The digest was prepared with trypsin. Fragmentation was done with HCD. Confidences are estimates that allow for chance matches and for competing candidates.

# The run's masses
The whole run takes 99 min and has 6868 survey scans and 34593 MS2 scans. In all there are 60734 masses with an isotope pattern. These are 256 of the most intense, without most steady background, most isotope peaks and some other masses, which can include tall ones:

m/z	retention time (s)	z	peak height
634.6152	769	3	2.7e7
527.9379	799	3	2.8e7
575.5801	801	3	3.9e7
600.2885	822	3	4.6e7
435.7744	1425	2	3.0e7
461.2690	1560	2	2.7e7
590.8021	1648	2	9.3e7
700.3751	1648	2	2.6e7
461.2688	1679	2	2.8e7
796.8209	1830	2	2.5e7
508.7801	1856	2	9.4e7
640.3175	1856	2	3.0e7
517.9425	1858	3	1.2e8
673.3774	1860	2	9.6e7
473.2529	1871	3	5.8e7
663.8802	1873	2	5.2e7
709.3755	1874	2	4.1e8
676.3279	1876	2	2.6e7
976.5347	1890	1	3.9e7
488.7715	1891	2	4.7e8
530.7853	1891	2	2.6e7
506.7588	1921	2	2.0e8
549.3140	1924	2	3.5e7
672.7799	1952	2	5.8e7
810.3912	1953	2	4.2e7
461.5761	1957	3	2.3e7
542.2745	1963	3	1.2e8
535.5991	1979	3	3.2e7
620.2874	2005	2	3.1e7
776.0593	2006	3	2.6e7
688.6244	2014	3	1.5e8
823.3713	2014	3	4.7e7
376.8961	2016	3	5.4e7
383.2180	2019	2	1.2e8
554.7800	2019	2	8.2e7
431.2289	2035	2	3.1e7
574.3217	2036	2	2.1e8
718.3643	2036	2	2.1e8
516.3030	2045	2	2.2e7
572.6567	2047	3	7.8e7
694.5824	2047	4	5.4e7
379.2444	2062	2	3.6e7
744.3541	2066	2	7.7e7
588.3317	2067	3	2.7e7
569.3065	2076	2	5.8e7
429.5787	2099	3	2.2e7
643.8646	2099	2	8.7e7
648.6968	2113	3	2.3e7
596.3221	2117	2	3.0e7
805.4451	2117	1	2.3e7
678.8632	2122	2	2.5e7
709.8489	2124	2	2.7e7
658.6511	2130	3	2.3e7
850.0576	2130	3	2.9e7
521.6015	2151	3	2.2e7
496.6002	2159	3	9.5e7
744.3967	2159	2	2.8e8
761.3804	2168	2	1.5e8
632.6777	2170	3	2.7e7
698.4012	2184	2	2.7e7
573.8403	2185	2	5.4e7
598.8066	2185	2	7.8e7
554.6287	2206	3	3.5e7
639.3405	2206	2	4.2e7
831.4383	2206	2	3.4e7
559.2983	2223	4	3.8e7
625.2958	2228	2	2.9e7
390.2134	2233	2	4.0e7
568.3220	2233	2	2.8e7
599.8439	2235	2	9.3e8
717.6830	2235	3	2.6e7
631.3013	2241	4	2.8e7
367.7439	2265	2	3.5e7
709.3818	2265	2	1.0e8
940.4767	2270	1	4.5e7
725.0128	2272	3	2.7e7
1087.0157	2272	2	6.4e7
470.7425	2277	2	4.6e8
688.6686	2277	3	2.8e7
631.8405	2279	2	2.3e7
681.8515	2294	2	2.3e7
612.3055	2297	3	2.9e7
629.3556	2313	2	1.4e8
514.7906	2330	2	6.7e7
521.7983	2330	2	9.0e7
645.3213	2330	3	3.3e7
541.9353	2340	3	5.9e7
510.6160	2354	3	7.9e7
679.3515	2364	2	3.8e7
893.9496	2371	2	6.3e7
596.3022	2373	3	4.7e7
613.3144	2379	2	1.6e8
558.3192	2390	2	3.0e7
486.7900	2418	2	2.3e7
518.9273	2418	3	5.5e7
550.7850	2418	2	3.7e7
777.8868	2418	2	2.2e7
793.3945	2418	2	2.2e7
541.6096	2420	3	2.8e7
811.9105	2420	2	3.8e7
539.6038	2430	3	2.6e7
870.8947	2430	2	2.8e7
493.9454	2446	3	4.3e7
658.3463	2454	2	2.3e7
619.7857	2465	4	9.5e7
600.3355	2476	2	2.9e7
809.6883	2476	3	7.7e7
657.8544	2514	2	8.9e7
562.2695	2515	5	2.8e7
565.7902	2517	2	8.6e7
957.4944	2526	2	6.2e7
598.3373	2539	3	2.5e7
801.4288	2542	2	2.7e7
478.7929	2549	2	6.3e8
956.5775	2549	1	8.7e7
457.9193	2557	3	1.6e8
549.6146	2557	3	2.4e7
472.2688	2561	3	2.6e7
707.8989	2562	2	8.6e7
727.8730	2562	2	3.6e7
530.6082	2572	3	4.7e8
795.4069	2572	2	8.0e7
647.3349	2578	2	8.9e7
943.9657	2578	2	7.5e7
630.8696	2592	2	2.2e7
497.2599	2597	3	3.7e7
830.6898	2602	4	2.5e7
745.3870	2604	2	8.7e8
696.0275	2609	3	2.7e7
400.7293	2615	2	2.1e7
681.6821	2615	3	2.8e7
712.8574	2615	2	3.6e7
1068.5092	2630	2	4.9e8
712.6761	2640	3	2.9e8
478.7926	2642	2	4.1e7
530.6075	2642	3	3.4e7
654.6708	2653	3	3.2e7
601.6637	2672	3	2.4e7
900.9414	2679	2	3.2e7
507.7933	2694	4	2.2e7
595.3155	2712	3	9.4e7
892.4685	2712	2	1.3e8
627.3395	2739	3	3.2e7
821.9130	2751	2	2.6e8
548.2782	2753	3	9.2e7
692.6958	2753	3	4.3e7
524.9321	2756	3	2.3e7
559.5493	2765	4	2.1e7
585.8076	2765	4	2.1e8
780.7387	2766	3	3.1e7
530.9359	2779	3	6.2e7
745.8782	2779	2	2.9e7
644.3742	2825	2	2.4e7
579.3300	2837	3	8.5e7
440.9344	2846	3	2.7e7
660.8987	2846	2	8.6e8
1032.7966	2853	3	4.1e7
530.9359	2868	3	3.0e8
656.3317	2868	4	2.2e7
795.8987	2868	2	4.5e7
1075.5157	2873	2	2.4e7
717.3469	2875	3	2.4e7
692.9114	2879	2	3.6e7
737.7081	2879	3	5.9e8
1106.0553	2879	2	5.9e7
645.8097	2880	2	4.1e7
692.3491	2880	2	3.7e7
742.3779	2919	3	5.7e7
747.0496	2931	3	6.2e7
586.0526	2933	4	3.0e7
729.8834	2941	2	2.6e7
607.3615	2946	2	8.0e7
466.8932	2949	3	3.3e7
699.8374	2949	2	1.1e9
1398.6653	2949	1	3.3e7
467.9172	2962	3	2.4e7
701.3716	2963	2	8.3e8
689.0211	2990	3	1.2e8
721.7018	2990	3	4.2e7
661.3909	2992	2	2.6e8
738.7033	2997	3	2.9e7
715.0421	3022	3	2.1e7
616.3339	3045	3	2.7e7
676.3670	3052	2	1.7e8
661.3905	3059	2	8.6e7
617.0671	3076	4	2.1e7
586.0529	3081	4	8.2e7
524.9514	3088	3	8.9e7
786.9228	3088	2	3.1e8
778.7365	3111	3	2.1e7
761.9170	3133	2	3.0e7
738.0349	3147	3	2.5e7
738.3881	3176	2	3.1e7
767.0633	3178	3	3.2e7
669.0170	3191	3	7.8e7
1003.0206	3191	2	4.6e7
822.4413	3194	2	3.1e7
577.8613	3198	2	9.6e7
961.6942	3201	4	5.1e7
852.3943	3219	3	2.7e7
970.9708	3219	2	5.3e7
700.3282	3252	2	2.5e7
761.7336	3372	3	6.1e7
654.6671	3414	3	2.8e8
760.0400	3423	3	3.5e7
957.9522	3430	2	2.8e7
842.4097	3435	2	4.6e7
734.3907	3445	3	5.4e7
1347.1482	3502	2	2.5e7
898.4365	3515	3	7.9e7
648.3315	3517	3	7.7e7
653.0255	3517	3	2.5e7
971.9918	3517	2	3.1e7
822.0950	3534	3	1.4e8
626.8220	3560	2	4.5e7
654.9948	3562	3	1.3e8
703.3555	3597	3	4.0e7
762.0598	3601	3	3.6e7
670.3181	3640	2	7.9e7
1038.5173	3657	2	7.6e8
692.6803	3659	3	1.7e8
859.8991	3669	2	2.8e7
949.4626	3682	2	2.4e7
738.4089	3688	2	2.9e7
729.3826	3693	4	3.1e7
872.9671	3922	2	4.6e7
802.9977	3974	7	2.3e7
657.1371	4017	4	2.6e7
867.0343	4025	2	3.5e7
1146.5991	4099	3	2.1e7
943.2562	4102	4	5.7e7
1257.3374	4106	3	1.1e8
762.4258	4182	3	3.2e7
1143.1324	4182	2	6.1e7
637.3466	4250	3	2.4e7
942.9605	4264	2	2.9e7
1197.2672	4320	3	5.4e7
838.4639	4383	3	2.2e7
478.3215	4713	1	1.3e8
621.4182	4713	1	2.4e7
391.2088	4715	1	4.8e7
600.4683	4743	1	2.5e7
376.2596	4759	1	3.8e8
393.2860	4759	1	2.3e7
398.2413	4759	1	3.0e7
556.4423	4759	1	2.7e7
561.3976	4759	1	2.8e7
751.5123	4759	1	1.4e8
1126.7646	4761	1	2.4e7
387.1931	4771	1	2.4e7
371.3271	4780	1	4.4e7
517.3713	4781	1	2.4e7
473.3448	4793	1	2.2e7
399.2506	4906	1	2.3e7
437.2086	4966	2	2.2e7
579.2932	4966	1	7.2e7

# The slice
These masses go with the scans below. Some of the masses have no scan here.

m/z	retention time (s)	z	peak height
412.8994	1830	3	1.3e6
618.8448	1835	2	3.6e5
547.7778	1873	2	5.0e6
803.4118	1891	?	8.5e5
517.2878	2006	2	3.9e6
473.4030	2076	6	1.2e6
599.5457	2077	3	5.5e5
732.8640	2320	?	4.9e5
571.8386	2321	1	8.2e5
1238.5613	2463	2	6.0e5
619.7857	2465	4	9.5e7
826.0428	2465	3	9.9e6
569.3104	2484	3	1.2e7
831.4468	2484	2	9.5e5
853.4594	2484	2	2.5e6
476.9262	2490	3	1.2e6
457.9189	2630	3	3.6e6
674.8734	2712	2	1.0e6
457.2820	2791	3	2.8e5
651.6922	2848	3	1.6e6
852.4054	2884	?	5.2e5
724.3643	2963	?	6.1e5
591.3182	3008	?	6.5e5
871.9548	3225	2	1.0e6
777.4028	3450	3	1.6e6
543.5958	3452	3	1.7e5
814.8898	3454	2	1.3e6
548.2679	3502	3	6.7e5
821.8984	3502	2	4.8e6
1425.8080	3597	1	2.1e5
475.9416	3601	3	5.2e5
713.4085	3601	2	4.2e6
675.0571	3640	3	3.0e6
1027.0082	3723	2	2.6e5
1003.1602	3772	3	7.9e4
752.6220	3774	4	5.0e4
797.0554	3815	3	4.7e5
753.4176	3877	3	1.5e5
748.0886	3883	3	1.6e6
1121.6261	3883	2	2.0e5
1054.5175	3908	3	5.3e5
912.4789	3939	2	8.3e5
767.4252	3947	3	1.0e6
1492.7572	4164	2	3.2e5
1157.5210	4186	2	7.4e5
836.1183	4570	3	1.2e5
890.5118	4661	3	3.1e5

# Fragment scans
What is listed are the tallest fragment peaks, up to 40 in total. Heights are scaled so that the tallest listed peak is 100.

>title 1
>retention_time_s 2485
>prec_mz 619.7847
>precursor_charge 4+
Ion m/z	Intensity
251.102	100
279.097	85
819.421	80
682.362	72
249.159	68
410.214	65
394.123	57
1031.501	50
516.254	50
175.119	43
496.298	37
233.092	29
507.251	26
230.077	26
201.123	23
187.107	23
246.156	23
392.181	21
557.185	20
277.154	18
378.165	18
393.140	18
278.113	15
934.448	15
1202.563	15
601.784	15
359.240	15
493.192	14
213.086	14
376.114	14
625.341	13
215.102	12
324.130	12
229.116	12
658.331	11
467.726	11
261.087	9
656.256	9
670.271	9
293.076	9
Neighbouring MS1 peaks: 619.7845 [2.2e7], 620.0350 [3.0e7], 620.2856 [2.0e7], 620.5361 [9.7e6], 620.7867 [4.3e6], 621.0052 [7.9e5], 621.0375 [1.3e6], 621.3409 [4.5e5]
Peak identities: 175.119 y1; 246.156 y2; 359.240 y3; 496.298 y4; 625.341 y5; 682.362 y6; 819.421 y7; 410.214 y7^2; 934.448 y8; 467.726 y8^2; 1031.501 y9; 516.254 y9^2; 1202.563 y11; 601.784 y11^2; 658.331 y12^2; 277.154 b2; 392.181 b3; 670.271 b5; 507.251 y9-H2O^2; 249.159 a2; 187.107 DV-CO internal; 201.123 DL-CO internal; 213.086 PD internal; 215.102 DV internal; 229.116 DL internal; 230.077 ND internal; 251.102 YD-CO internal; 278.113 YN internal; 279.097 YD internal; 324.130 HGE internal; 378.165 YDV internal; 393.140 YND internal; 394.123 DYD internal; 493.192 DYDV internal; 557.185 YDYD internal
Leading candidate: IYDYDVYNDLGNPDHGEHLAR
Estimated confidence: very high, 99%

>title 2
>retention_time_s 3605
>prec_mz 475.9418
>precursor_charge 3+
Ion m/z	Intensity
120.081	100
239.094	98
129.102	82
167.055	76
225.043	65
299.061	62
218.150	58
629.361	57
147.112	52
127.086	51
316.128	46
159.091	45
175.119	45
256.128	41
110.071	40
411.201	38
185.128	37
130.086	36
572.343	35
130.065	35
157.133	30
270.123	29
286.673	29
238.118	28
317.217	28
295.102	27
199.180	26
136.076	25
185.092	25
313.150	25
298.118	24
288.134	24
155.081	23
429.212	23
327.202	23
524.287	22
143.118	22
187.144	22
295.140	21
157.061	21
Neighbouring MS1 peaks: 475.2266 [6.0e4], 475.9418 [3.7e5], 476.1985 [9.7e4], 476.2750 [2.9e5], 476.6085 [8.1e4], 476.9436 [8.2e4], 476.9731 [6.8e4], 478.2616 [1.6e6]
Peak identities: 147.112 y1; 218.150 y2; 317.217 y3; 572.343 y6; 286.673 y6^2; 629.361 y7; 316.128 b2; 429.212 b3; 129.102 y1-H2O; 130.086 y1-NH3; 298.118 b2-H2O; 411.201 b3-H2O; 524.287 b4-H2O; 288.134 a2; 238.118 PSA-H2O internal; 256.128 PSA internal; 313.150 GPSA internal; 159.091 immonium W
Leading candidate: EWIIAALGPSAVAK
Estimated confidence: very high, 99%

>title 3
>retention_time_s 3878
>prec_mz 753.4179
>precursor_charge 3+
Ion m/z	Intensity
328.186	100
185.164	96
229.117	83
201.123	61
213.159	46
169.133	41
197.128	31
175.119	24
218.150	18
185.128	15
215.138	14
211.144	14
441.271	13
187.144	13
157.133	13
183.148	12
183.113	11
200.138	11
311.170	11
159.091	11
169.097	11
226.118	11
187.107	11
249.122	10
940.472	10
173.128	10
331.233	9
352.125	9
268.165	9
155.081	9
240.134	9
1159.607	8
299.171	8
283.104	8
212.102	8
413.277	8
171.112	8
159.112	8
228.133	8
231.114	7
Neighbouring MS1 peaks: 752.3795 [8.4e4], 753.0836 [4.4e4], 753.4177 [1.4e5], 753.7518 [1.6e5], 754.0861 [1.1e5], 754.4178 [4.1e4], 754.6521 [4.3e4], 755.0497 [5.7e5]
Peak identities: 218.150 y2; 331.233 y3; 940.472 y8; 213.159 b2; 328.186 b3; 441.271 b4; 200.138 y2-H2O; 201.123 y2-NH3; 185.164 a2; 413.277 a4; 157.133 LA-CO internal; 169.133 PV-CO internal; 183.148 IP-CO internal; 185.128 LA internal; 197.128 PV internal; 211.144 IP internal; 229.117 DL internal; 299.171 P(+15.99)GK internal; 311.170 PVN internal
Leading candidate: LVDLVIPVNGP(+15.99)GKFEAFDLAK
Estimated confidence: very low, 35%
Alternative assignments: anything else (moderate, 65%)

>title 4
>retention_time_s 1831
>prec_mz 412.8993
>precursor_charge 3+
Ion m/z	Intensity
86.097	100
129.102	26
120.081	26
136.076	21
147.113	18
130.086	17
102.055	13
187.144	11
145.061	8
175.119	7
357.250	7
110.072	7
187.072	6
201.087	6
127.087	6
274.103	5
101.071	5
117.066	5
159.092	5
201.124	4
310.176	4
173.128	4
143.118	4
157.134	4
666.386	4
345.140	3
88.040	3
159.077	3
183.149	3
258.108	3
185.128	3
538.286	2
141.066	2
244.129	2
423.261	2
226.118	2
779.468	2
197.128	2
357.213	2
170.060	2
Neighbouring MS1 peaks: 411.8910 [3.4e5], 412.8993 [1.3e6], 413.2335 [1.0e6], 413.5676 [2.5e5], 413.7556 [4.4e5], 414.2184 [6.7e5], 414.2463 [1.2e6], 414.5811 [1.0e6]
Peak identities: 147.113 y1; 310.176 y2; 423.261 y3; 538.286 y4; 666.386 y5; 779.468 y6; 201.124 b2; 129.102 y1-H2O; 130.086 y1-NH3; 173.128 a2; 117.066 SG-CO internal; 145.061 SG internal; 157.134 AL-CO internal; 159.077 GE-CO internal; 185.128 AL internal; 187.072 GE internal; 201.087 EA internal; 244.129 KD internal; 258.108 GEA internal; 274.103 SGE internal; 345.140 SGEA internal; 357.213 LKD internal; 86.097 immonium L/I; 88.040 immonium D; 102.055 immonium E; 136.076 immonium Y
Leading candidate: ISGEALKDLYK
Estimated confidence: very high, 99%

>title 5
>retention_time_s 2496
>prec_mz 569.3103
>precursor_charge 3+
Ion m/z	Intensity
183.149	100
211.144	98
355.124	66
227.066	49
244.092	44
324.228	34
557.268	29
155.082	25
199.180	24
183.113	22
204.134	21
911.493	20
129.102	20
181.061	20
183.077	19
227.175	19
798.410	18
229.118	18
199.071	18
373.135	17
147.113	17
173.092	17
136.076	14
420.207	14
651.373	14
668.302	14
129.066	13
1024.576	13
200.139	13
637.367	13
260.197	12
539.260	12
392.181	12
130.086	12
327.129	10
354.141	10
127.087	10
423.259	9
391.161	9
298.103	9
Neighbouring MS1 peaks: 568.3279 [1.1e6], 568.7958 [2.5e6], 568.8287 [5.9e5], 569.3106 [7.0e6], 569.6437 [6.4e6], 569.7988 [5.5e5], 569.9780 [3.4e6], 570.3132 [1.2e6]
Peak identities: 147.113 y1; 204.134 y2; 420.207 y4; 557.268 y5; 798.410 y7; 911.493 y8; 1024.576 y9; 373.135 b3; 129.102 y1-H2O; 130.086 y1-NH3; 539.260 y5-H2O; 668.302 y6-NH3; 227.066 b2-H2O; 355.124 b3-H2O; 324.228 PLI internal; 354.141 HTD internal
Leading candidate: EDQVPLIIIQHTDGK
Estimated confidence: very high, 99%

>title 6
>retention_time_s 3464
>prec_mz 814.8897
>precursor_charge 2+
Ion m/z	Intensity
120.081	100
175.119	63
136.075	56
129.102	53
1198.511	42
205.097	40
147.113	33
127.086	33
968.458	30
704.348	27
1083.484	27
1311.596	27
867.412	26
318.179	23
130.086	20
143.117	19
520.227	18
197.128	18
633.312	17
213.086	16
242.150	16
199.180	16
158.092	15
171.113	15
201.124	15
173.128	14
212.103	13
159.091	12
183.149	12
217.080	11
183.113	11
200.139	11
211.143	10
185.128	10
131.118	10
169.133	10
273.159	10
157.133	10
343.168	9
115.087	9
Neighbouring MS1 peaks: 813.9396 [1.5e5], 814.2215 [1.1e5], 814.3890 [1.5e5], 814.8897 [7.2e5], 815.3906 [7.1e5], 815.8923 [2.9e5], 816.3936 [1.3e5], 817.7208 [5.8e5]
Peak identities: 175.119 y1; 520.227 y4; 633.312 y5; 704.348 y6; 867.412 y7; 968.458 y8; 1083.484 y9; 1198.511 y10; 1311.596 y11; 205.097 b2; 318.179 b3; 158.092 y1-NH3; 343.168 y3-NH3; 143.117 GI-CO internal; 157.133 AL-CO internal; 171.113 GI internal; 185.128 AL internal; 217.080 DT internal; 120.081 immonium F; 136.075 immonium Y
Leading candidate: FGILDDTYALC(+57.02)NAR
Estimated confidence: very high, 99%

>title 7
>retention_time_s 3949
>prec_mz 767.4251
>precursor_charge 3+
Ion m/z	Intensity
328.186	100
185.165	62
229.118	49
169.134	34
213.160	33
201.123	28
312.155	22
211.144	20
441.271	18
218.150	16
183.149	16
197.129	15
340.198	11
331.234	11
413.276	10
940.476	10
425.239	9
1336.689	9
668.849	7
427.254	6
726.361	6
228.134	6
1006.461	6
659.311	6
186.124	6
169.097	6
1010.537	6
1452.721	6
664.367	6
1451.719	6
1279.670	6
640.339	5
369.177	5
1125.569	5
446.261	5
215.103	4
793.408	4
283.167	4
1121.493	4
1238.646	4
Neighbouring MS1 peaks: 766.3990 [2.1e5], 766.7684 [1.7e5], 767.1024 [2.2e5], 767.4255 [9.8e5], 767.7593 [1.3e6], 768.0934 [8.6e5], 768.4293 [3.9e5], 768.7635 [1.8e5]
Peak identities: nothing assigned
Leading candidate: no peptide assigned

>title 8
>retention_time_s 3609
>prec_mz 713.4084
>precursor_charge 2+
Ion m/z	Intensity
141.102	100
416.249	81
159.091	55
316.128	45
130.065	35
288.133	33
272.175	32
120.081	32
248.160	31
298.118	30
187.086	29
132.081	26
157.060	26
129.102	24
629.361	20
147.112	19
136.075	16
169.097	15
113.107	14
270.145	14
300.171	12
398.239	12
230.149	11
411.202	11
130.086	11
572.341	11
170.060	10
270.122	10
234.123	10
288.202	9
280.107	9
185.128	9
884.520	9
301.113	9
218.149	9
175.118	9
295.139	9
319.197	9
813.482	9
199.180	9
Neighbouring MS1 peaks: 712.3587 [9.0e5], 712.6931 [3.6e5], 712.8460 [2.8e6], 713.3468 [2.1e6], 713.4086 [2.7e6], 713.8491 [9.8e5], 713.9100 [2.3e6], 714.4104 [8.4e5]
The same neutral mass as scan 2, at another charge and at about the same time. Recurring here: that scan's b2, y1, y2, y6 and y7.
Peak identities: 147.112 y1; 218.149 y2; 572.341 y6; 629.361 y7; 813.482 y9; 884.520 y10; 316.128 b2; 129.102 y1-H2O; 130.086 y1-NH3; 398.239 y9-H2O^2; 298.118 b2-H2O; 411.202 b3-H2O; 288.133 a2; 159.091 immonium W
Leading candidate: EWIIAALGPSAVAK
Estimated confidence: very high, 99%

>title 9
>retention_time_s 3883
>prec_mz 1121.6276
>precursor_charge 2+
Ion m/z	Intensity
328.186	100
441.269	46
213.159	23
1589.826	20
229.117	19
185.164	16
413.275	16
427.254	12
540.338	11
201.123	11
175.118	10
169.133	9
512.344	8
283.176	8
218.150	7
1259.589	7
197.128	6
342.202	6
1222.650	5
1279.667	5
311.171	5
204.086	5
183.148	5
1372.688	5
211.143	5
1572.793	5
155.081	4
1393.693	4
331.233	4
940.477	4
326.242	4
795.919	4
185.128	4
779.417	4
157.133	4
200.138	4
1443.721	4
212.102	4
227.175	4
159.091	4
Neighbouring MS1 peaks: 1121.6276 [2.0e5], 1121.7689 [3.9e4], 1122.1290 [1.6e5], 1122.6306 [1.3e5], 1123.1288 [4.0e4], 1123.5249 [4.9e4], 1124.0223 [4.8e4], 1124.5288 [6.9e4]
Peak identities: 218.150 y2; 331.233 y3; 940.477 y8; 1222.650 y11; 1279.667 y12; 1589.826 y15; 213.159 b2; 328.186 b3; 441.269 b4; 540.338 b5; 200.138 y2-H2O; 201.123 y2-NH3; 1572.793 y15-NH3; 185.164 a2; 413.275 a4; 512.344 a5; 155.081 GP internal; 157.133 LA-CO internal; 169.133 PV-CO internal; 183.148 IP-CO internal; 185.128 LA internal; 197.128 PV internal; 211.143 IP internal; 212.102 GPG internal; 229.117 DL internal; 283.176 PGK internal; 311.171 PVN internal; 326.242 LVI internal; 427.254 VDLV internal
Leading candidate: LVDLVIPVNGPGKFEAFDLAK
Estimated confidence: very high, 99%

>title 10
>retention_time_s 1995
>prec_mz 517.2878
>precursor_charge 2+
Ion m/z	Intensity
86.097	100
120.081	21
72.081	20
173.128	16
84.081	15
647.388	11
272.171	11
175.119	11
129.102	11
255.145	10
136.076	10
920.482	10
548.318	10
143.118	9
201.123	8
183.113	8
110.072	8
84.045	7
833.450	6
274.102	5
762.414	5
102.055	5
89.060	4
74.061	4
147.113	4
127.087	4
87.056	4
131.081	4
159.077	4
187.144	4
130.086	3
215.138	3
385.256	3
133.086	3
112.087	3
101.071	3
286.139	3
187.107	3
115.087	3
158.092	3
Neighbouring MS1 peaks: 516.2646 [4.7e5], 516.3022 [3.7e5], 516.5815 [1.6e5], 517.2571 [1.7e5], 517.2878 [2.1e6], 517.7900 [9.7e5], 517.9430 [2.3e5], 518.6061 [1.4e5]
Peak identities: 175.119 y1; 272.171 y2; 385.256 y3; 548.318 y4; 647.388 y5; 833.450 y7; 920.482 y8; 201.123 b2; 158.092 y1-NH3; 255.145 y2-NH3; 183.113 b2-H2O; 173.128 a2; 131.081 SA-CO internal; 159.077 SA internal; 274.102 SAD internal; 286.139 ADV internal; 72.081 immonium V; 86.097 immonium L/I; 112.087 immonium R-NH3; 136.076 immonium Y
Leading candidate: ISADVYIPR
Estimated confidence: very high, 99%

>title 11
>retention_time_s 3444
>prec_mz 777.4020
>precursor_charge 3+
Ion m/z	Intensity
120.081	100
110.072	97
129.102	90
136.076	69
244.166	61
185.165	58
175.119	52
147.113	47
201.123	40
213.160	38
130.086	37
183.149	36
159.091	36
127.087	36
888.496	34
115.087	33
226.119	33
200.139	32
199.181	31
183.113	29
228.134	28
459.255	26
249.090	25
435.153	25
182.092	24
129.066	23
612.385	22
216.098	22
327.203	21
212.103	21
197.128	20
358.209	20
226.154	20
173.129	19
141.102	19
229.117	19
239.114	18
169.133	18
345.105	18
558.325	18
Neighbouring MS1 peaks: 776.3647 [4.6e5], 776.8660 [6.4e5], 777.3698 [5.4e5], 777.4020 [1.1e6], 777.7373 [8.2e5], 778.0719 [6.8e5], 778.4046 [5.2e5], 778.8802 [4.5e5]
Peak identities: 147.113 y1; 244.166 y2; 358.209 y3; 459.255 y4; 558.325 y5; 249.090 b2; 435.153 b4; 129.102 y1-H2O; 130.086 y1-NH3; 226.154 y2-H2O; 327.203 y6-H2O^2
Leading candidate: M(+15.99)TGEIGTNVQIVGDDLLVTNPK
Estimated confidence: high, 90%

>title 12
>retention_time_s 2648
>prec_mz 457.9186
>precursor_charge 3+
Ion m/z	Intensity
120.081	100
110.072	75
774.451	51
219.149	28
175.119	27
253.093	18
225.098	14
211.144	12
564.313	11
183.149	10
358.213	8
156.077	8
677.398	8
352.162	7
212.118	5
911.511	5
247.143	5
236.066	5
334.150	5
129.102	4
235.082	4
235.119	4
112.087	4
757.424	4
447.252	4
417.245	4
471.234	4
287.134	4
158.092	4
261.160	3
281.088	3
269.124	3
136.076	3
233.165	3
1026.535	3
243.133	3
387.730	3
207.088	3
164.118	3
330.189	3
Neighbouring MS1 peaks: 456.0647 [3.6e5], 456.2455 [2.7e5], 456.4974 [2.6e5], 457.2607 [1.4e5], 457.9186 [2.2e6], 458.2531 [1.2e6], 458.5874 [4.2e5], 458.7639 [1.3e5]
Peak identities: 175.119 y1; 417.245 y3; 564.313 y4; 677.398 y5; 774.451 y6; 387.730 y6^2; 911.511 y7; 1026.535 y8; 247.143 b2; 158.092 y1-NH3; 287.134 y2-NH3; 757.424 y6-NH3; 447.252 y7-H2O^2; 219.149 a2; 183.149 PL-CO internal; 211.144 PL internal; 225.098 DH-CO internal; 233.165 LF-CO internal; 235.119 HP internal; 243.133 LE internal; 253.093 DH internal; 261.160 LF internal; 352.162 VDH internal; 358.213 PLF internal; 110.072 immonium H; 112.087 immonium R-NH3; 120.081 immonium F
Leading candidate: VFVDHPLFLER
Estimated confidence: very high, 99%

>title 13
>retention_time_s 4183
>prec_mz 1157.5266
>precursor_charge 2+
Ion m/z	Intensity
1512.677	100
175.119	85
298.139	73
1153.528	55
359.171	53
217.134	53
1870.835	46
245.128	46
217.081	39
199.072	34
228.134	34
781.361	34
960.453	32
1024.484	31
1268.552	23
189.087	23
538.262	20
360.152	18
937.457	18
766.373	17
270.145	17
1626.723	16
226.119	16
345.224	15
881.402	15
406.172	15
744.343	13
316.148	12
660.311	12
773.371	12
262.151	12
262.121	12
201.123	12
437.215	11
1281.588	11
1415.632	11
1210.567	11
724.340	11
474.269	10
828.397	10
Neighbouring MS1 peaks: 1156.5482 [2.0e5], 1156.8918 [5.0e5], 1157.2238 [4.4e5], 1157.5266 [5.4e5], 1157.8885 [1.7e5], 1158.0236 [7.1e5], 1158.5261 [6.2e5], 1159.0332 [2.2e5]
Peak identities: 175.119 y1; 437.215 y3; 538.262 y4; 724.340 y5; 781.361 y6; 937.457 y8; 1024.484 y9; 1153.528 y10; 1268.552 y11; 1415.632 y12; 1512.677 y13; 1626.723 y14; 1870.835 y16; 217.081 b2; 316.148 b3; 199.072 b2-H2O; 298.139 b3-H2O; 189.087 a2; 201.123 TV internal; 217.134 PF-CO internal; 226.119 QP internal; 228.134 VQ internal; 245.128 PF internal; 262.121 FN internal; 359.171 PFN internal; 360.152 PFD internal
Leading candidate: DTVQPFNPFDESGVGWTFDR
Estimated confidence: very high, 99%

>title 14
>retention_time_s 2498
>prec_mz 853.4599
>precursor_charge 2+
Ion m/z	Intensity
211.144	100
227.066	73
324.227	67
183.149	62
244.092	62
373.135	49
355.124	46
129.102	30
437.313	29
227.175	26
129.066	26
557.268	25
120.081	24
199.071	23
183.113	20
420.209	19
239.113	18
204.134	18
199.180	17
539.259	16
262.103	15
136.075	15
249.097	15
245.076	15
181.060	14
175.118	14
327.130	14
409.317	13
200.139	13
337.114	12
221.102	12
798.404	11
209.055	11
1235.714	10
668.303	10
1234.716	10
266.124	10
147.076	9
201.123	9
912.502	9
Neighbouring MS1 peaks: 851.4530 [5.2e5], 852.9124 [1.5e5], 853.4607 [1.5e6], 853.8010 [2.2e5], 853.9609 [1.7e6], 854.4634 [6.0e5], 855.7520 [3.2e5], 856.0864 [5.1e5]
The same neutral mass as scan 5, at another charge and at about the same time. Shared peaks include that scan's b3, y2, y4, y5 and y7.
Peak identities: 204.134 y2; 420.209 y4; 557.268 y5; 798.404 y7; 1234.716 y11; 245.076 b2; 373.135 b3; 129.102 y1-H2O; 539.259 y5-H2O; 668.303 y6-NH3; 227.066 b2-H2O; 355.124 b3-H2O; 324.227 PLI internal; 437.313 PLII internal; 1235.714 y11 isotope
Leading candidate: EDQVPLIIIQHTDGK
Estimated confidence: very high, 99%

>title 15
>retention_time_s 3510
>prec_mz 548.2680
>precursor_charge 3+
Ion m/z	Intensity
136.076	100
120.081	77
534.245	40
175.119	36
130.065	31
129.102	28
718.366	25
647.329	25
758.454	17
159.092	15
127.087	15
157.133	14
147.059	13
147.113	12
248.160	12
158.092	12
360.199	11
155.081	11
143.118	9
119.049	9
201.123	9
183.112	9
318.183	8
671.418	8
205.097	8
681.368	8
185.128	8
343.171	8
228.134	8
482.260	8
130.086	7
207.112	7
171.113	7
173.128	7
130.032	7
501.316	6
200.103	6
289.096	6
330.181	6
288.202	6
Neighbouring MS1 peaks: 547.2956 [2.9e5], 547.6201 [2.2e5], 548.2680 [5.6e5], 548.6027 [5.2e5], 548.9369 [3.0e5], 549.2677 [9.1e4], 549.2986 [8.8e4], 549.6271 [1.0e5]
Relative to scan 6, the neutral mass is about 14.02 Da heavier. Recurring here: scan 6's b2, b3 and y1. Shifted by that mass: that scan's y4 to 534.245, y5 to 647.329, y6 to 718.366.
Peak identities: 175.119 y1; 360.199 y3; 534.245 y4; 647.329 y5; 718.366 y6; 205.097 b2; 318.183 b3; 158.092 y1-NH3; 343.171 y3-NH3; 143.118 GI-CO internal; 157.133 AL-CO internal; 171.113 GI internal; 185.128 AL internal; 289.096 C(+71.04)N internal; 120.081 immonium F; 136.076 immonium Y
Leading candidate: FGILDDTYALC(+71.04)NAR
Estimated confidence: high, 90%

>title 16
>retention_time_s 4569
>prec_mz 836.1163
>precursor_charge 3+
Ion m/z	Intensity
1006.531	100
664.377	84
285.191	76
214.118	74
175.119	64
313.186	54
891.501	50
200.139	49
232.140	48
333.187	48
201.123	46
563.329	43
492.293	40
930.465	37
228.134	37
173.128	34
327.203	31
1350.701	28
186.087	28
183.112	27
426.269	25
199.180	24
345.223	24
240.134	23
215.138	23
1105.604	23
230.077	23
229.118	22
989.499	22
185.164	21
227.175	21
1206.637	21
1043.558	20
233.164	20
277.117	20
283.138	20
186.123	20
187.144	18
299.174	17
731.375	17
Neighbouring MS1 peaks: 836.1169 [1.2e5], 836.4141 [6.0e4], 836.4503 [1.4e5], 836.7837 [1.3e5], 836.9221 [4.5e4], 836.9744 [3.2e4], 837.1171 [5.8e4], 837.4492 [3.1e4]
Peak identities: 175.119 y1; 232.140 y2; 345.223 y3; 492.293 y4; 563.329 y5; 664.377 y6; 891.501 y8; 1006.531 y9; 1105.604 y10; 1206.637 y11; 1350.701 y13; 214.118 b3; 313.186 b4; 426.269 b5; 930.465 b10; 1043.558 b11; 989.499 y9-NH3; 186.123 a3; 285.191 a4; 173.128 TV-CO internal; 183.112 TV-H2O internal; 186.087 GQ internal; 187.144 LT-CO internal; 199.180 II-CO internal; 200.139 NL-CO internal; 201.123 TV internal; 215.138 LT internal; 227.175 II internal; 228.134 NL internal; 229.118 DI internal; 230.077 DN internal; 327.203 GGVI internal
Leading candidate: VGGVIGQGFDIIGSTVDNLTAFLGR
Estimated confidence: low, 50%
Alternative assignments: VGGVIGQGFDILGSTVDNLTAFLGR (low, 50%)

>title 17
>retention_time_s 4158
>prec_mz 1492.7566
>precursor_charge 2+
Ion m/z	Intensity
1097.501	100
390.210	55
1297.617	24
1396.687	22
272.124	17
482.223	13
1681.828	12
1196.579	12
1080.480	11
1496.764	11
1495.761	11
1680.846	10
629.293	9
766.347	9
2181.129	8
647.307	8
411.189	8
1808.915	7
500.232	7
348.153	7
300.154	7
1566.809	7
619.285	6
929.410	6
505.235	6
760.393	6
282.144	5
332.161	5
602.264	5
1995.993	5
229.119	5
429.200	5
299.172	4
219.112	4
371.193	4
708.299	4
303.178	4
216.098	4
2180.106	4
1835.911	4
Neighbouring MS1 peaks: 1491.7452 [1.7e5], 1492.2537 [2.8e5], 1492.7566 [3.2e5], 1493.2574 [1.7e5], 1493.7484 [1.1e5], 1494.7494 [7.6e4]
Peak identities: 303.178 y2; 390.210 y3; 505.235 y4; 619.285 y5; 766.347 y6; 929.410 y7; 1097.501 y9; 1196.579 y10; 1297.617 y11; 1396.687 y12; 1495.761 y13; 1566.809 y14; 1680.846 y15; 1080.480 y9-NH3; 216.098 SQ internal; 229.119 VE internal; 332.161 PAY internal; 708.299 PAYFND internal; 1496.764 y13 isotope
Leading candidate: EIAEKFLGSTVENAVVTVPAYFNDSQR
Estimated confidence: very high, 99%

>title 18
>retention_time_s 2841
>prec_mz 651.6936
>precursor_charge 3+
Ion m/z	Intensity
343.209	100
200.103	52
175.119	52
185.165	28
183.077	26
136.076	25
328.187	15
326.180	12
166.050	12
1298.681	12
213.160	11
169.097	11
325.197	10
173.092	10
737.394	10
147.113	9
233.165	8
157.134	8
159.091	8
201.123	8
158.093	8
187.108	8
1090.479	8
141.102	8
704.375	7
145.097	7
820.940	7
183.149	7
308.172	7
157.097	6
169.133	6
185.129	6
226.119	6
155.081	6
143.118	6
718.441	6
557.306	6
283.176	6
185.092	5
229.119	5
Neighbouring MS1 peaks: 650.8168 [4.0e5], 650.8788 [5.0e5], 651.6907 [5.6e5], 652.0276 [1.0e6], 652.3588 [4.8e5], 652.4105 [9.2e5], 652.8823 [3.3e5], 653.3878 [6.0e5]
Peak identities: 175.119 y1; 343.209 y3; 557.306 y5; 704.375 y6; 820.940 y15^2; 200.103 b2; 158.093 y1-NH3; 325.197 y3-H2O; 326.180 y3-NH3; 1298.681 y12-H2O; 183.077 b2-NH3; 141.102 PA-CO internal; 169.097 PA internal; 201.123 TV internal
Leading candidate: AQLPARPTVDSLFVDPAR
Estimated confidence: high, 90%

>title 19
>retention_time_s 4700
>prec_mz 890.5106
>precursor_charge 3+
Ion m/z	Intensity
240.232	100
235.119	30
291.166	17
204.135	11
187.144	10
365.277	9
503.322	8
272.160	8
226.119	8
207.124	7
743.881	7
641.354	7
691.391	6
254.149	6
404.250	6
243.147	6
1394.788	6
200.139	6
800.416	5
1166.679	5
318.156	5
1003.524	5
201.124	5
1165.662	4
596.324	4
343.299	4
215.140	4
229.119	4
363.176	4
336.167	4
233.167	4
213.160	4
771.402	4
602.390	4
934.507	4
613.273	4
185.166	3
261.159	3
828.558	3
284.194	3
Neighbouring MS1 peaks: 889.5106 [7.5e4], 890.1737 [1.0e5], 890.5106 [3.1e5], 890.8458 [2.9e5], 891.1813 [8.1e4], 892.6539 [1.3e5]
Peak identities: nothing assigned
Leading candidate: no confident match

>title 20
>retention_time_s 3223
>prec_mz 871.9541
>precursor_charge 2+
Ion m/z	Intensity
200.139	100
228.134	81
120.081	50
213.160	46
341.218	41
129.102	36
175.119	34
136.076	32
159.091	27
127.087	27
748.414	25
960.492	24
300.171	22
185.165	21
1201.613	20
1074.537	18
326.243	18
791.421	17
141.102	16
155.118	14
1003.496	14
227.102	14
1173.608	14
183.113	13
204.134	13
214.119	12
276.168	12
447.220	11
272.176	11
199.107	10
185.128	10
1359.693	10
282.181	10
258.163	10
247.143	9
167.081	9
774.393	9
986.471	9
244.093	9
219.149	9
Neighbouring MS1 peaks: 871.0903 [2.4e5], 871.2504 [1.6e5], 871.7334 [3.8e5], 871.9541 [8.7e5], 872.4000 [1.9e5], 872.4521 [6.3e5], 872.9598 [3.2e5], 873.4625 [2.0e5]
Peak identities: 175.119 y1; 276.168 y2; 791.421 y6; 1003.496 y8; 228.134 b2; 341.218 b3; 774.393 y6-NH3; 986.471 y8-NH3; 200.139 a2; 159.091 immonium W
Leading candidate: NILWVNPDC(+57.02)GLK(+57.02)TR
Estimated confidence: low, 40%
Alternative assignments: anything else (low, 60%)

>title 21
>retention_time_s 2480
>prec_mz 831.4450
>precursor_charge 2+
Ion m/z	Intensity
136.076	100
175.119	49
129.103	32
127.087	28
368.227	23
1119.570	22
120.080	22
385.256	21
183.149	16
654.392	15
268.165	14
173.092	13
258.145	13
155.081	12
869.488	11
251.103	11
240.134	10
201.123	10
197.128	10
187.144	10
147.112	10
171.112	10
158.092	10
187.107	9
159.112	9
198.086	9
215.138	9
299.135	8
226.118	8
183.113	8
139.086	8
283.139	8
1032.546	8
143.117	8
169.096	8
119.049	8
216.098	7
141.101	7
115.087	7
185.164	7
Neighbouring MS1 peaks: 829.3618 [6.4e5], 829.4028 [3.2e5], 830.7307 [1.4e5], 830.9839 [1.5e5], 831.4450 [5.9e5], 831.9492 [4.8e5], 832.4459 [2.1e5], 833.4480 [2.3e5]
Peak identities: 175.119 y1; 385.256 y3; 654.392 y6; 869.488 y8; 1032.546 y9; 1119.570 y10; 173.092 b2; 158.092 y1-NH3; 368.227 y3-NH3; 155.081 b2-H2O; 268.165 b3-H2O; 141.101 PA-CO internal; 143.117 GI-CO internal; 169.096 PA internal; 171.112 GI internal; 183.113 LS-H2O internal; 187.144 TL-CO internal; 197.128 TL-H2O internal; 198.086 TN-H2O internal; 201.123 LS internal; 215.138 TL internal; 216.098 TN internal; 240.134 LSG-H2O internal; 251.103 SY internal; 258.145 LSG internal; 283.139 NPA internal; 136.076 immonium Y
Leading candidate: ATLSGISYTNPATPLR
Estimated confidence: high, 90%

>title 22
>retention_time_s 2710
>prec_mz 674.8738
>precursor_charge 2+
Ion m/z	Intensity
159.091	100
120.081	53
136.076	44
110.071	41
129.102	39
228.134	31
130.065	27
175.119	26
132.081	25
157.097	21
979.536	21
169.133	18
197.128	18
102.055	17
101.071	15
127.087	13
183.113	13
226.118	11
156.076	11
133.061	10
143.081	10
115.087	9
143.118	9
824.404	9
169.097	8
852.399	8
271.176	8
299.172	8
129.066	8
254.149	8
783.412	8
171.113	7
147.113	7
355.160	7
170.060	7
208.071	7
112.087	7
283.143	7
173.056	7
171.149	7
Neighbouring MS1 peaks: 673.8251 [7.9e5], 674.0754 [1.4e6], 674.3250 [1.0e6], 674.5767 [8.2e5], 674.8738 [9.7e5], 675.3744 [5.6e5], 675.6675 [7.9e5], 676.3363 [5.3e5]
Peak identities: 175.119 y1; 783.412 y6; 979.536 y8; 157.097 b2; 228.134 b3; 299.172 b4; 129.102 a2; 271.176 a4; 112.087 immonium R-NH3; 120.081 immonium F; 136.076 immonium Y
Leading candidate: GVAAAPVINFYAR
Estimated confidence: very high, 98%

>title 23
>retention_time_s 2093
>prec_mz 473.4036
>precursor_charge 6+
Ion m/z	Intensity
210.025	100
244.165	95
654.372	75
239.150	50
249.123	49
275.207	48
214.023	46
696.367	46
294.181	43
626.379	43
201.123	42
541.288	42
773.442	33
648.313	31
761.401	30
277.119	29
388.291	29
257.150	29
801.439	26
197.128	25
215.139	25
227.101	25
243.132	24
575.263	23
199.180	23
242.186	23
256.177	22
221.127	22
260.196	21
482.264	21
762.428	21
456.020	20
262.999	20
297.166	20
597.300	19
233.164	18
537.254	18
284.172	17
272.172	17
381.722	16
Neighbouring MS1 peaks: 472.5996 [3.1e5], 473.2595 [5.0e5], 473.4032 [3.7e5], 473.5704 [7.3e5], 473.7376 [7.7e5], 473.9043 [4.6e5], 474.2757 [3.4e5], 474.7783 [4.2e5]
Peak identities: nothing assigned
Leading candidate: no confident match

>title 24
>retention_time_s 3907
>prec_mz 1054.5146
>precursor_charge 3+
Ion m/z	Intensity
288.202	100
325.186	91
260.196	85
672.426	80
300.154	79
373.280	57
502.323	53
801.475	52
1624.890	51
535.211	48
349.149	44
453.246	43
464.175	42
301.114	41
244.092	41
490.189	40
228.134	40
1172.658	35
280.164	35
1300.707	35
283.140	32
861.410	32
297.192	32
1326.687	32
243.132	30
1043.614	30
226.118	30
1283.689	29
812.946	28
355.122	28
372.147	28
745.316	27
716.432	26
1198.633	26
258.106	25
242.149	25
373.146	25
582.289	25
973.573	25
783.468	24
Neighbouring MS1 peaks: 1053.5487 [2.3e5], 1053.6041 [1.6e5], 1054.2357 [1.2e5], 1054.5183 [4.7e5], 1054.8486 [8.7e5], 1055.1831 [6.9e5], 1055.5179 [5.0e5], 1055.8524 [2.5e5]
Peak identities: nothing assigned
Leading candidate: no confident match

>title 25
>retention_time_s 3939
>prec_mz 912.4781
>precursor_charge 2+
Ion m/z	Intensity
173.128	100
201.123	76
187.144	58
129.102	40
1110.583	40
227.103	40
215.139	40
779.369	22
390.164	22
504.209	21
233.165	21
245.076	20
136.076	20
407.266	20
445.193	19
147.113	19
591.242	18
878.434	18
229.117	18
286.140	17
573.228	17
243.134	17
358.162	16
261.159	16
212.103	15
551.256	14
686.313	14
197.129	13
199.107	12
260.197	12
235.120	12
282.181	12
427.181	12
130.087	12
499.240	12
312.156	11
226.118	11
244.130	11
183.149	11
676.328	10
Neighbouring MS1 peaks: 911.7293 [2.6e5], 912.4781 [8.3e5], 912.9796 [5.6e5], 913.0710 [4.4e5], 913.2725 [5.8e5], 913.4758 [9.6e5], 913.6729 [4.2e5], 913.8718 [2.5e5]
Peak identities: 147.113 y1; 260.197 y2; 407.266 y3; 1110.583 y9; 201.123 b2; 445.193 b4; 129.102 y1-H2O; 130.087 y1-NH3; 312.156 b3-H2O; 427.181 b4-H2O; 173.128 a2; 286.140 DLG internal; 358.162 LED internal; 390.164 PEY internal; 504.209 PEYN internal; 591.242 PEYNS internal; 136.076 immonium Y
Leading candidate: SLEDLGVPEYNSIFLK
Estimated confidence: high, 90%

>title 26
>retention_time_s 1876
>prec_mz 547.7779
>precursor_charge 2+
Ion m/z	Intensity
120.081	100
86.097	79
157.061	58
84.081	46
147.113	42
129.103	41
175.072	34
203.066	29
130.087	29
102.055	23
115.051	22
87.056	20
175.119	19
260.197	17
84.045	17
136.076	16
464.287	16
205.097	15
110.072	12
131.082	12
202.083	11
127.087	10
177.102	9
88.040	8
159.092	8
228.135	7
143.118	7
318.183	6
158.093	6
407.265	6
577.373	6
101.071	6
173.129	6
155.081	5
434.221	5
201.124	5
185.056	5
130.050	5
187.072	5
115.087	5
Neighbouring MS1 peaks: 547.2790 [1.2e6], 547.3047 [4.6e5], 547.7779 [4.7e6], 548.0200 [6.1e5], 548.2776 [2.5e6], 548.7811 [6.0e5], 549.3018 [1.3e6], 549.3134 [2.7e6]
Peak identities: 147.113 y1; 260.197 y2; 407.265 y3; 464.287 y4; 577.373 y5; 203.066 b2; 129.103 y1-H2O; 130.087 y1-NH3; 185.056 b2-H2O; 175.072 a2; 177.102 GF-CO internal; 202.083 SN internal; 205.097 GF internal; 228.135 NL internal; 318.183 LGF internal; 84.081 immonium K-NH3; 86.097 immonium L/I; 87.056 immonium N; 88.040 immonium D; 120.081 immonium F
Leading candidate: SDSNNLGFLK
Estimated confidence: very high, 99%

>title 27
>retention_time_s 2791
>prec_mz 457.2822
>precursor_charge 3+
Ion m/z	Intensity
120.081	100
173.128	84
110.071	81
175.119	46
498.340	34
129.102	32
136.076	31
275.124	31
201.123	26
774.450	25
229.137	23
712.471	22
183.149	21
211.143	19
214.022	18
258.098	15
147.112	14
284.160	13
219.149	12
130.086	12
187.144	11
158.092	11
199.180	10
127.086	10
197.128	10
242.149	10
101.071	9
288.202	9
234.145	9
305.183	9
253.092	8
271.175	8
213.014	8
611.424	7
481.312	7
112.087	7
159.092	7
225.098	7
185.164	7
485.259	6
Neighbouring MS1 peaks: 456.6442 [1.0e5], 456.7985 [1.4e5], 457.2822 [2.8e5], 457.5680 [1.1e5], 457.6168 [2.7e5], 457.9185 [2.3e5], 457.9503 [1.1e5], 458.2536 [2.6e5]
Peak identities: 147.112 y1; 234.145 y2; 305.183 y3; 275.124 b2; 485.259 b4; 129.102 y1-H2O; 130.086 y1-NH3; 201.123 y4-NH3^2; 101.071 immonium Q; 110.071 immonium H
Leading candidate: HHPILLQLLASK
Estimated confidence: high, 90%

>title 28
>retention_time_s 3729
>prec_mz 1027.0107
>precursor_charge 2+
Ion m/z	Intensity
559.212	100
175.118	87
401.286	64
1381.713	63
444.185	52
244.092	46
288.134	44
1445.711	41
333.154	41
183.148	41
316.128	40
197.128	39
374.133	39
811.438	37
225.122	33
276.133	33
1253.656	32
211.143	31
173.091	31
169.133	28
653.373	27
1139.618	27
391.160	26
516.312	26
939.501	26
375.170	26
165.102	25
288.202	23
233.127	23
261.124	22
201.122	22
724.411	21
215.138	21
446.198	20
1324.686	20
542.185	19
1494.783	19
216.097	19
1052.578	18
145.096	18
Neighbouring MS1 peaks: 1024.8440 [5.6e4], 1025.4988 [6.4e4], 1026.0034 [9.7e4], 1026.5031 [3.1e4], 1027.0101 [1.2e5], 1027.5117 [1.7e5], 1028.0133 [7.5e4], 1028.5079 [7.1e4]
Peak identities: 175.118 y1; 288.202 y2; 401.286 y3; 516.312 y4; 653.373 y5; 724.411 y6; 811.438 y7; 939.501 y8; 1052.578 y9; 1139.618 y10; 1253.656 y11; 1324.686 y12; 1381.713 y13; 1494.783 y14; 316.128 b3; 444.185 b4; 559.212 b5; 542.185 b5-NH3; 288.134 a3; 201.122 SL internal; 216.097 QS internal; 244.092 QD internal; 276.133 FQ internal; 333.154 GFQ internal; 391.160 FQD internal
Leading candidate: (-17.03)-QGFQDIGANSLQSAHDLLR
Estimated confidence: very high, 99%

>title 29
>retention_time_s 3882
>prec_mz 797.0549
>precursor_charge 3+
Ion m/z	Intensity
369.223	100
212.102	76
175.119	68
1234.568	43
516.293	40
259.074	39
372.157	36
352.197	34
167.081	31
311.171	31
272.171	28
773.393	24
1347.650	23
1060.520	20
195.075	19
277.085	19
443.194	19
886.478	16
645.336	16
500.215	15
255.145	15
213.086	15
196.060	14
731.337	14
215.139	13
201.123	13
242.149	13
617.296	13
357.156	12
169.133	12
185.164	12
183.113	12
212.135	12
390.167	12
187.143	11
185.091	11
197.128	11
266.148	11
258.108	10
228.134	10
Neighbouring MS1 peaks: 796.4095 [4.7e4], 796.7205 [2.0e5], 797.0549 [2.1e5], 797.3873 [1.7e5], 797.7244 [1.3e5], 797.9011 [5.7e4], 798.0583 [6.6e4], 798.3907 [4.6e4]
Peak identities: nothing assigned
Leading candidate: no peptide assigned

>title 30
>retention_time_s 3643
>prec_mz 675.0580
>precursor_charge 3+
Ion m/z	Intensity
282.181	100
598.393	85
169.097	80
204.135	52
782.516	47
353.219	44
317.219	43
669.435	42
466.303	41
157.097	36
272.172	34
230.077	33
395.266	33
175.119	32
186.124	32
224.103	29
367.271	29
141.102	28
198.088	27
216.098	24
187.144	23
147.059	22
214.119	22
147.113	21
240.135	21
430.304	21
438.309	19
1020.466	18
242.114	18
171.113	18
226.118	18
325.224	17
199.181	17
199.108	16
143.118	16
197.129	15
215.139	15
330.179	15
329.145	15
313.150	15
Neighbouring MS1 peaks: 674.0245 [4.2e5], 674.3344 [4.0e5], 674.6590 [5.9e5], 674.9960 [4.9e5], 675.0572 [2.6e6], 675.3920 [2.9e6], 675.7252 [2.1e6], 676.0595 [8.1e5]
Peak identities: 147.113 y1; 204.135 y2; 317.219 y3; 430.304 y4; 598.393 y6; 669.435 y7; 782.516 y8; 157.097 b2; 186.124 y2-H2O; 226.118 b3-H2O; 240.135 APA internal; 282.181 IAP internal; 329.145 VDN internal; 330.179 SK(+43.01)A internal; 353.219 IAPA internal; 395.266 IIAP internal
Leading candidate: GVSK(+43.01)AVDNVNTIIAPALIGK
Estimated confidence: low, 40%
Alternative assignments: anything else (low, 60%)

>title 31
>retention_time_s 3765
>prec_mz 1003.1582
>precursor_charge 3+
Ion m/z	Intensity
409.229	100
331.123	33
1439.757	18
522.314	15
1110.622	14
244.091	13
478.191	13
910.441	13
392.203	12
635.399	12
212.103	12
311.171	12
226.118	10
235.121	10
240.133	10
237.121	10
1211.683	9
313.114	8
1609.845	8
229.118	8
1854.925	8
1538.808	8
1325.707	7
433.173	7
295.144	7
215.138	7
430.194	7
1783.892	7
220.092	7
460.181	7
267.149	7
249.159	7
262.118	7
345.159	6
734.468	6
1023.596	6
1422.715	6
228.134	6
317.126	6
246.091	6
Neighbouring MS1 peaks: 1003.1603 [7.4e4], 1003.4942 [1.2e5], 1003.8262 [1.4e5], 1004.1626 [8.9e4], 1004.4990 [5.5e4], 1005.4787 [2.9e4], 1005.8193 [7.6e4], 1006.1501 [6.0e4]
Peak identities: 409.229 y3; 522.314 y4; 635.399 y5; 734.468 y6; 1023.596 y9; 1110.622 y10; 1211.683 y11; 1325.707 y12; 1439.757 y13; 1538.808 y14; 1609.845 y15; 1783.892 y16; 1854.925 y17; 331.123 b3; 478.191 b4; 392.203 y3-NH3; 1422.715 y13-NH3; 313.114 b3-H2O; 460.181 b4-H2O; 229.118 EV internal; 244.091 DQ internal; 246.091 AC(+71.04) internal; 262.118 FN internal; 267.149 FF-CO internal; 295.144 FF internal; 317.126 AC(+71.04)A internal; 345.159 VAC(+71.04) internal; 430.194 NSEV internal
Leading candidate: SDQFFNSEVVAC(+71.04)AVNNTSSTTVLIPHR
Estimated confidence: high, 85%
Alternative assignments: anything else (very low, 15%)

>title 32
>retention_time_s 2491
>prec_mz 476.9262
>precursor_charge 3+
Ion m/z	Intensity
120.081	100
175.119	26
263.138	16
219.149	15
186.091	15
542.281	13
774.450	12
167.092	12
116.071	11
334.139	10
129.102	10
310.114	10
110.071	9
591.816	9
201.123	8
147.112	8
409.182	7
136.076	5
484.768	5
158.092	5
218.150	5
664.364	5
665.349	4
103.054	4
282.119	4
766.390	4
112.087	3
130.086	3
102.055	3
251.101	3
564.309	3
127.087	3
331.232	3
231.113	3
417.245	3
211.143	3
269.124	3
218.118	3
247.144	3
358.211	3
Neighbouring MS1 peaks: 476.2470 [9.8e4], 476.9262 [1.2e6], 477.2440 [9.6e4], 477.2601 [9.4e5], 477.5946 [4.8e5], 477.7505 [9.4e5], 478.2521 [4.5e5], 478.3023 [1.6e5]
Compared with scan 12, the neutral mass is about 57.02 Da heavier. Shared peaks include that scan's b2, y1, y3, y4 and y6.
Peak identities: 175.119 y1; 417.245 y3; 564.309 y4; 774.450 y6; 484.768 y7^2; 542.281 y8^2; 591.816 y9^2; 665.349 y10^2; 247.144 b2; 158.092 y1-NH3; 219.149 a2; 211.143 PL internal; 282.119 DH(+57.02)-CO internal; 310.114 DH(+57.02) internal; 358.211 PLF internal; 409.182 VDH(+57.02) internal; 102.055 immonium E; 110.071 immonium H; 112.087 immonium R-NH3; 120.081 immonium F
Leading candidate: VFVDH(+57.02)PLFLER
Estimated confidence: high, 90%

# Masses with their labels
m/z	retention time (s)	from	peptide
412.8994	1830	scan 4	ISGEALKDLYK
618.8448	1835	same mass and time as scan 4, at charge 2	ISGEALKDLYK
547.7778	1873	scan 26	SDSNNLGFLK
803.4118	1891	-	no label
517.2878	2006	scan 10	ISADVYIPR
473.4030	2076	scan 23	no label
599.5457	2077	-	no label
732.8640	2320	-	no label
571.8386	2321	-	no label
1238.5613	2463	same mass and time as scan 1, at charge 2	IYDYDVYNDLGNPDHGEHLAR
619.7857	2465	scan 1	IYDYDVYNDLGNPDHGEHLAR
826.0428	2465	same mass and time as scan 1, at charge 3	IYDYDVYNDLGNPDHGEHLAR
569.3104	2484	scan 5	EDQVPLIIIQHTDGK
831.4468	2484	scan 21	ATLSGISYTNPATPLR
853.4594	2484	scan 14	EDQVPLIIIQHTDGK
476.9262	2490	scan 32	VFVDH(+57.02)PLFLER
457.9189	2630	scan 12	VFVDHPLFLER
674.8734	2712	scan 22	GVAAAPVINFYAR
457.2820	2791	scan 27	HHPILLQLLASK
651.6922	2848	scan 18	AQLPARPTVDSLFVDPAR
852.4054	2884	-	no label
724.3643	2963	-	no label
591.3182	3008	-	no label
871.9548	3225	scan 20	NILWVNPDC(+57.02)GLK(+57.02)TR (only a guess)
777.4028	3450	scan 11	M(+15.99)TGEIGTNVQIVGDDLLVTNPK
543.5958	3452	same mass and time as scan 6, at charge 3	FGILDDTYALC(+57.02)NAR
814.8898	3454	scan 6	FGILDDTYALC(+57.02)NAR
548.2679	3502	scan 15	FGILDDTYALC(+71.04)NAR
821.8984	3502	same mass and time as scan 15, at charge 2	FGILDDTYALC(+71.04)NAR
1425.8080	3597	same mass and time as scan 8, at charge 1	EWIIAALGPSAVAK
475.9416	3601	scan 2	EWIIAALGPSAVAK
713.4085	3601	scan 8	EWIIAALGPSAVAK
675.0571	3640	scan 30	GVSK(+43.01)AVDNVNTIIAPALIGK (only a guess)
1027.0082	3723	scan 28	(-17.03)-QGFQDIGANSLQSAHDLLR
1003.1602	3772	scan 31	SDQFFNSEVVAC(+71.04)AVNNTSSTTVLIPHR
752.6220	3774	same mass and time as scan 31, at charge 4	SDQFFNSEVVAC(+71.04)AVNNTSSTTVLIPHR
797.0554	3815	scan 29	no label
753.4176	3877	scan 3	LVDLVIPVNGP(+15.99)GKFEAFDLAK (only a guess)
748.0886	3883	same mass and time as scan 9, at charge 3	LVDLVIPVNGPGKFEAFDLAK
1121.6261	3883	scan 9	LVDLVIPVNGPGKFEAFDLAK
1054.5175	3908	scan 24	no label
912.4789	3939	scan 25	SLEDLGVPEYNSIFLK
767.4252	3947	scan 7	no label
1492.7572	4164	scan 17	EIAEKFLGSTVENAVVTVPAYFNDSQR
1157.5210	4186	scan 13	DTVQPFNPFDESGVGWTFDR
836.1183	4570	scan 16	VGGVIGQGFDIIGSTVDNLTAFLGR (I or L uncertain)
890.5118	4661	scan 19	no label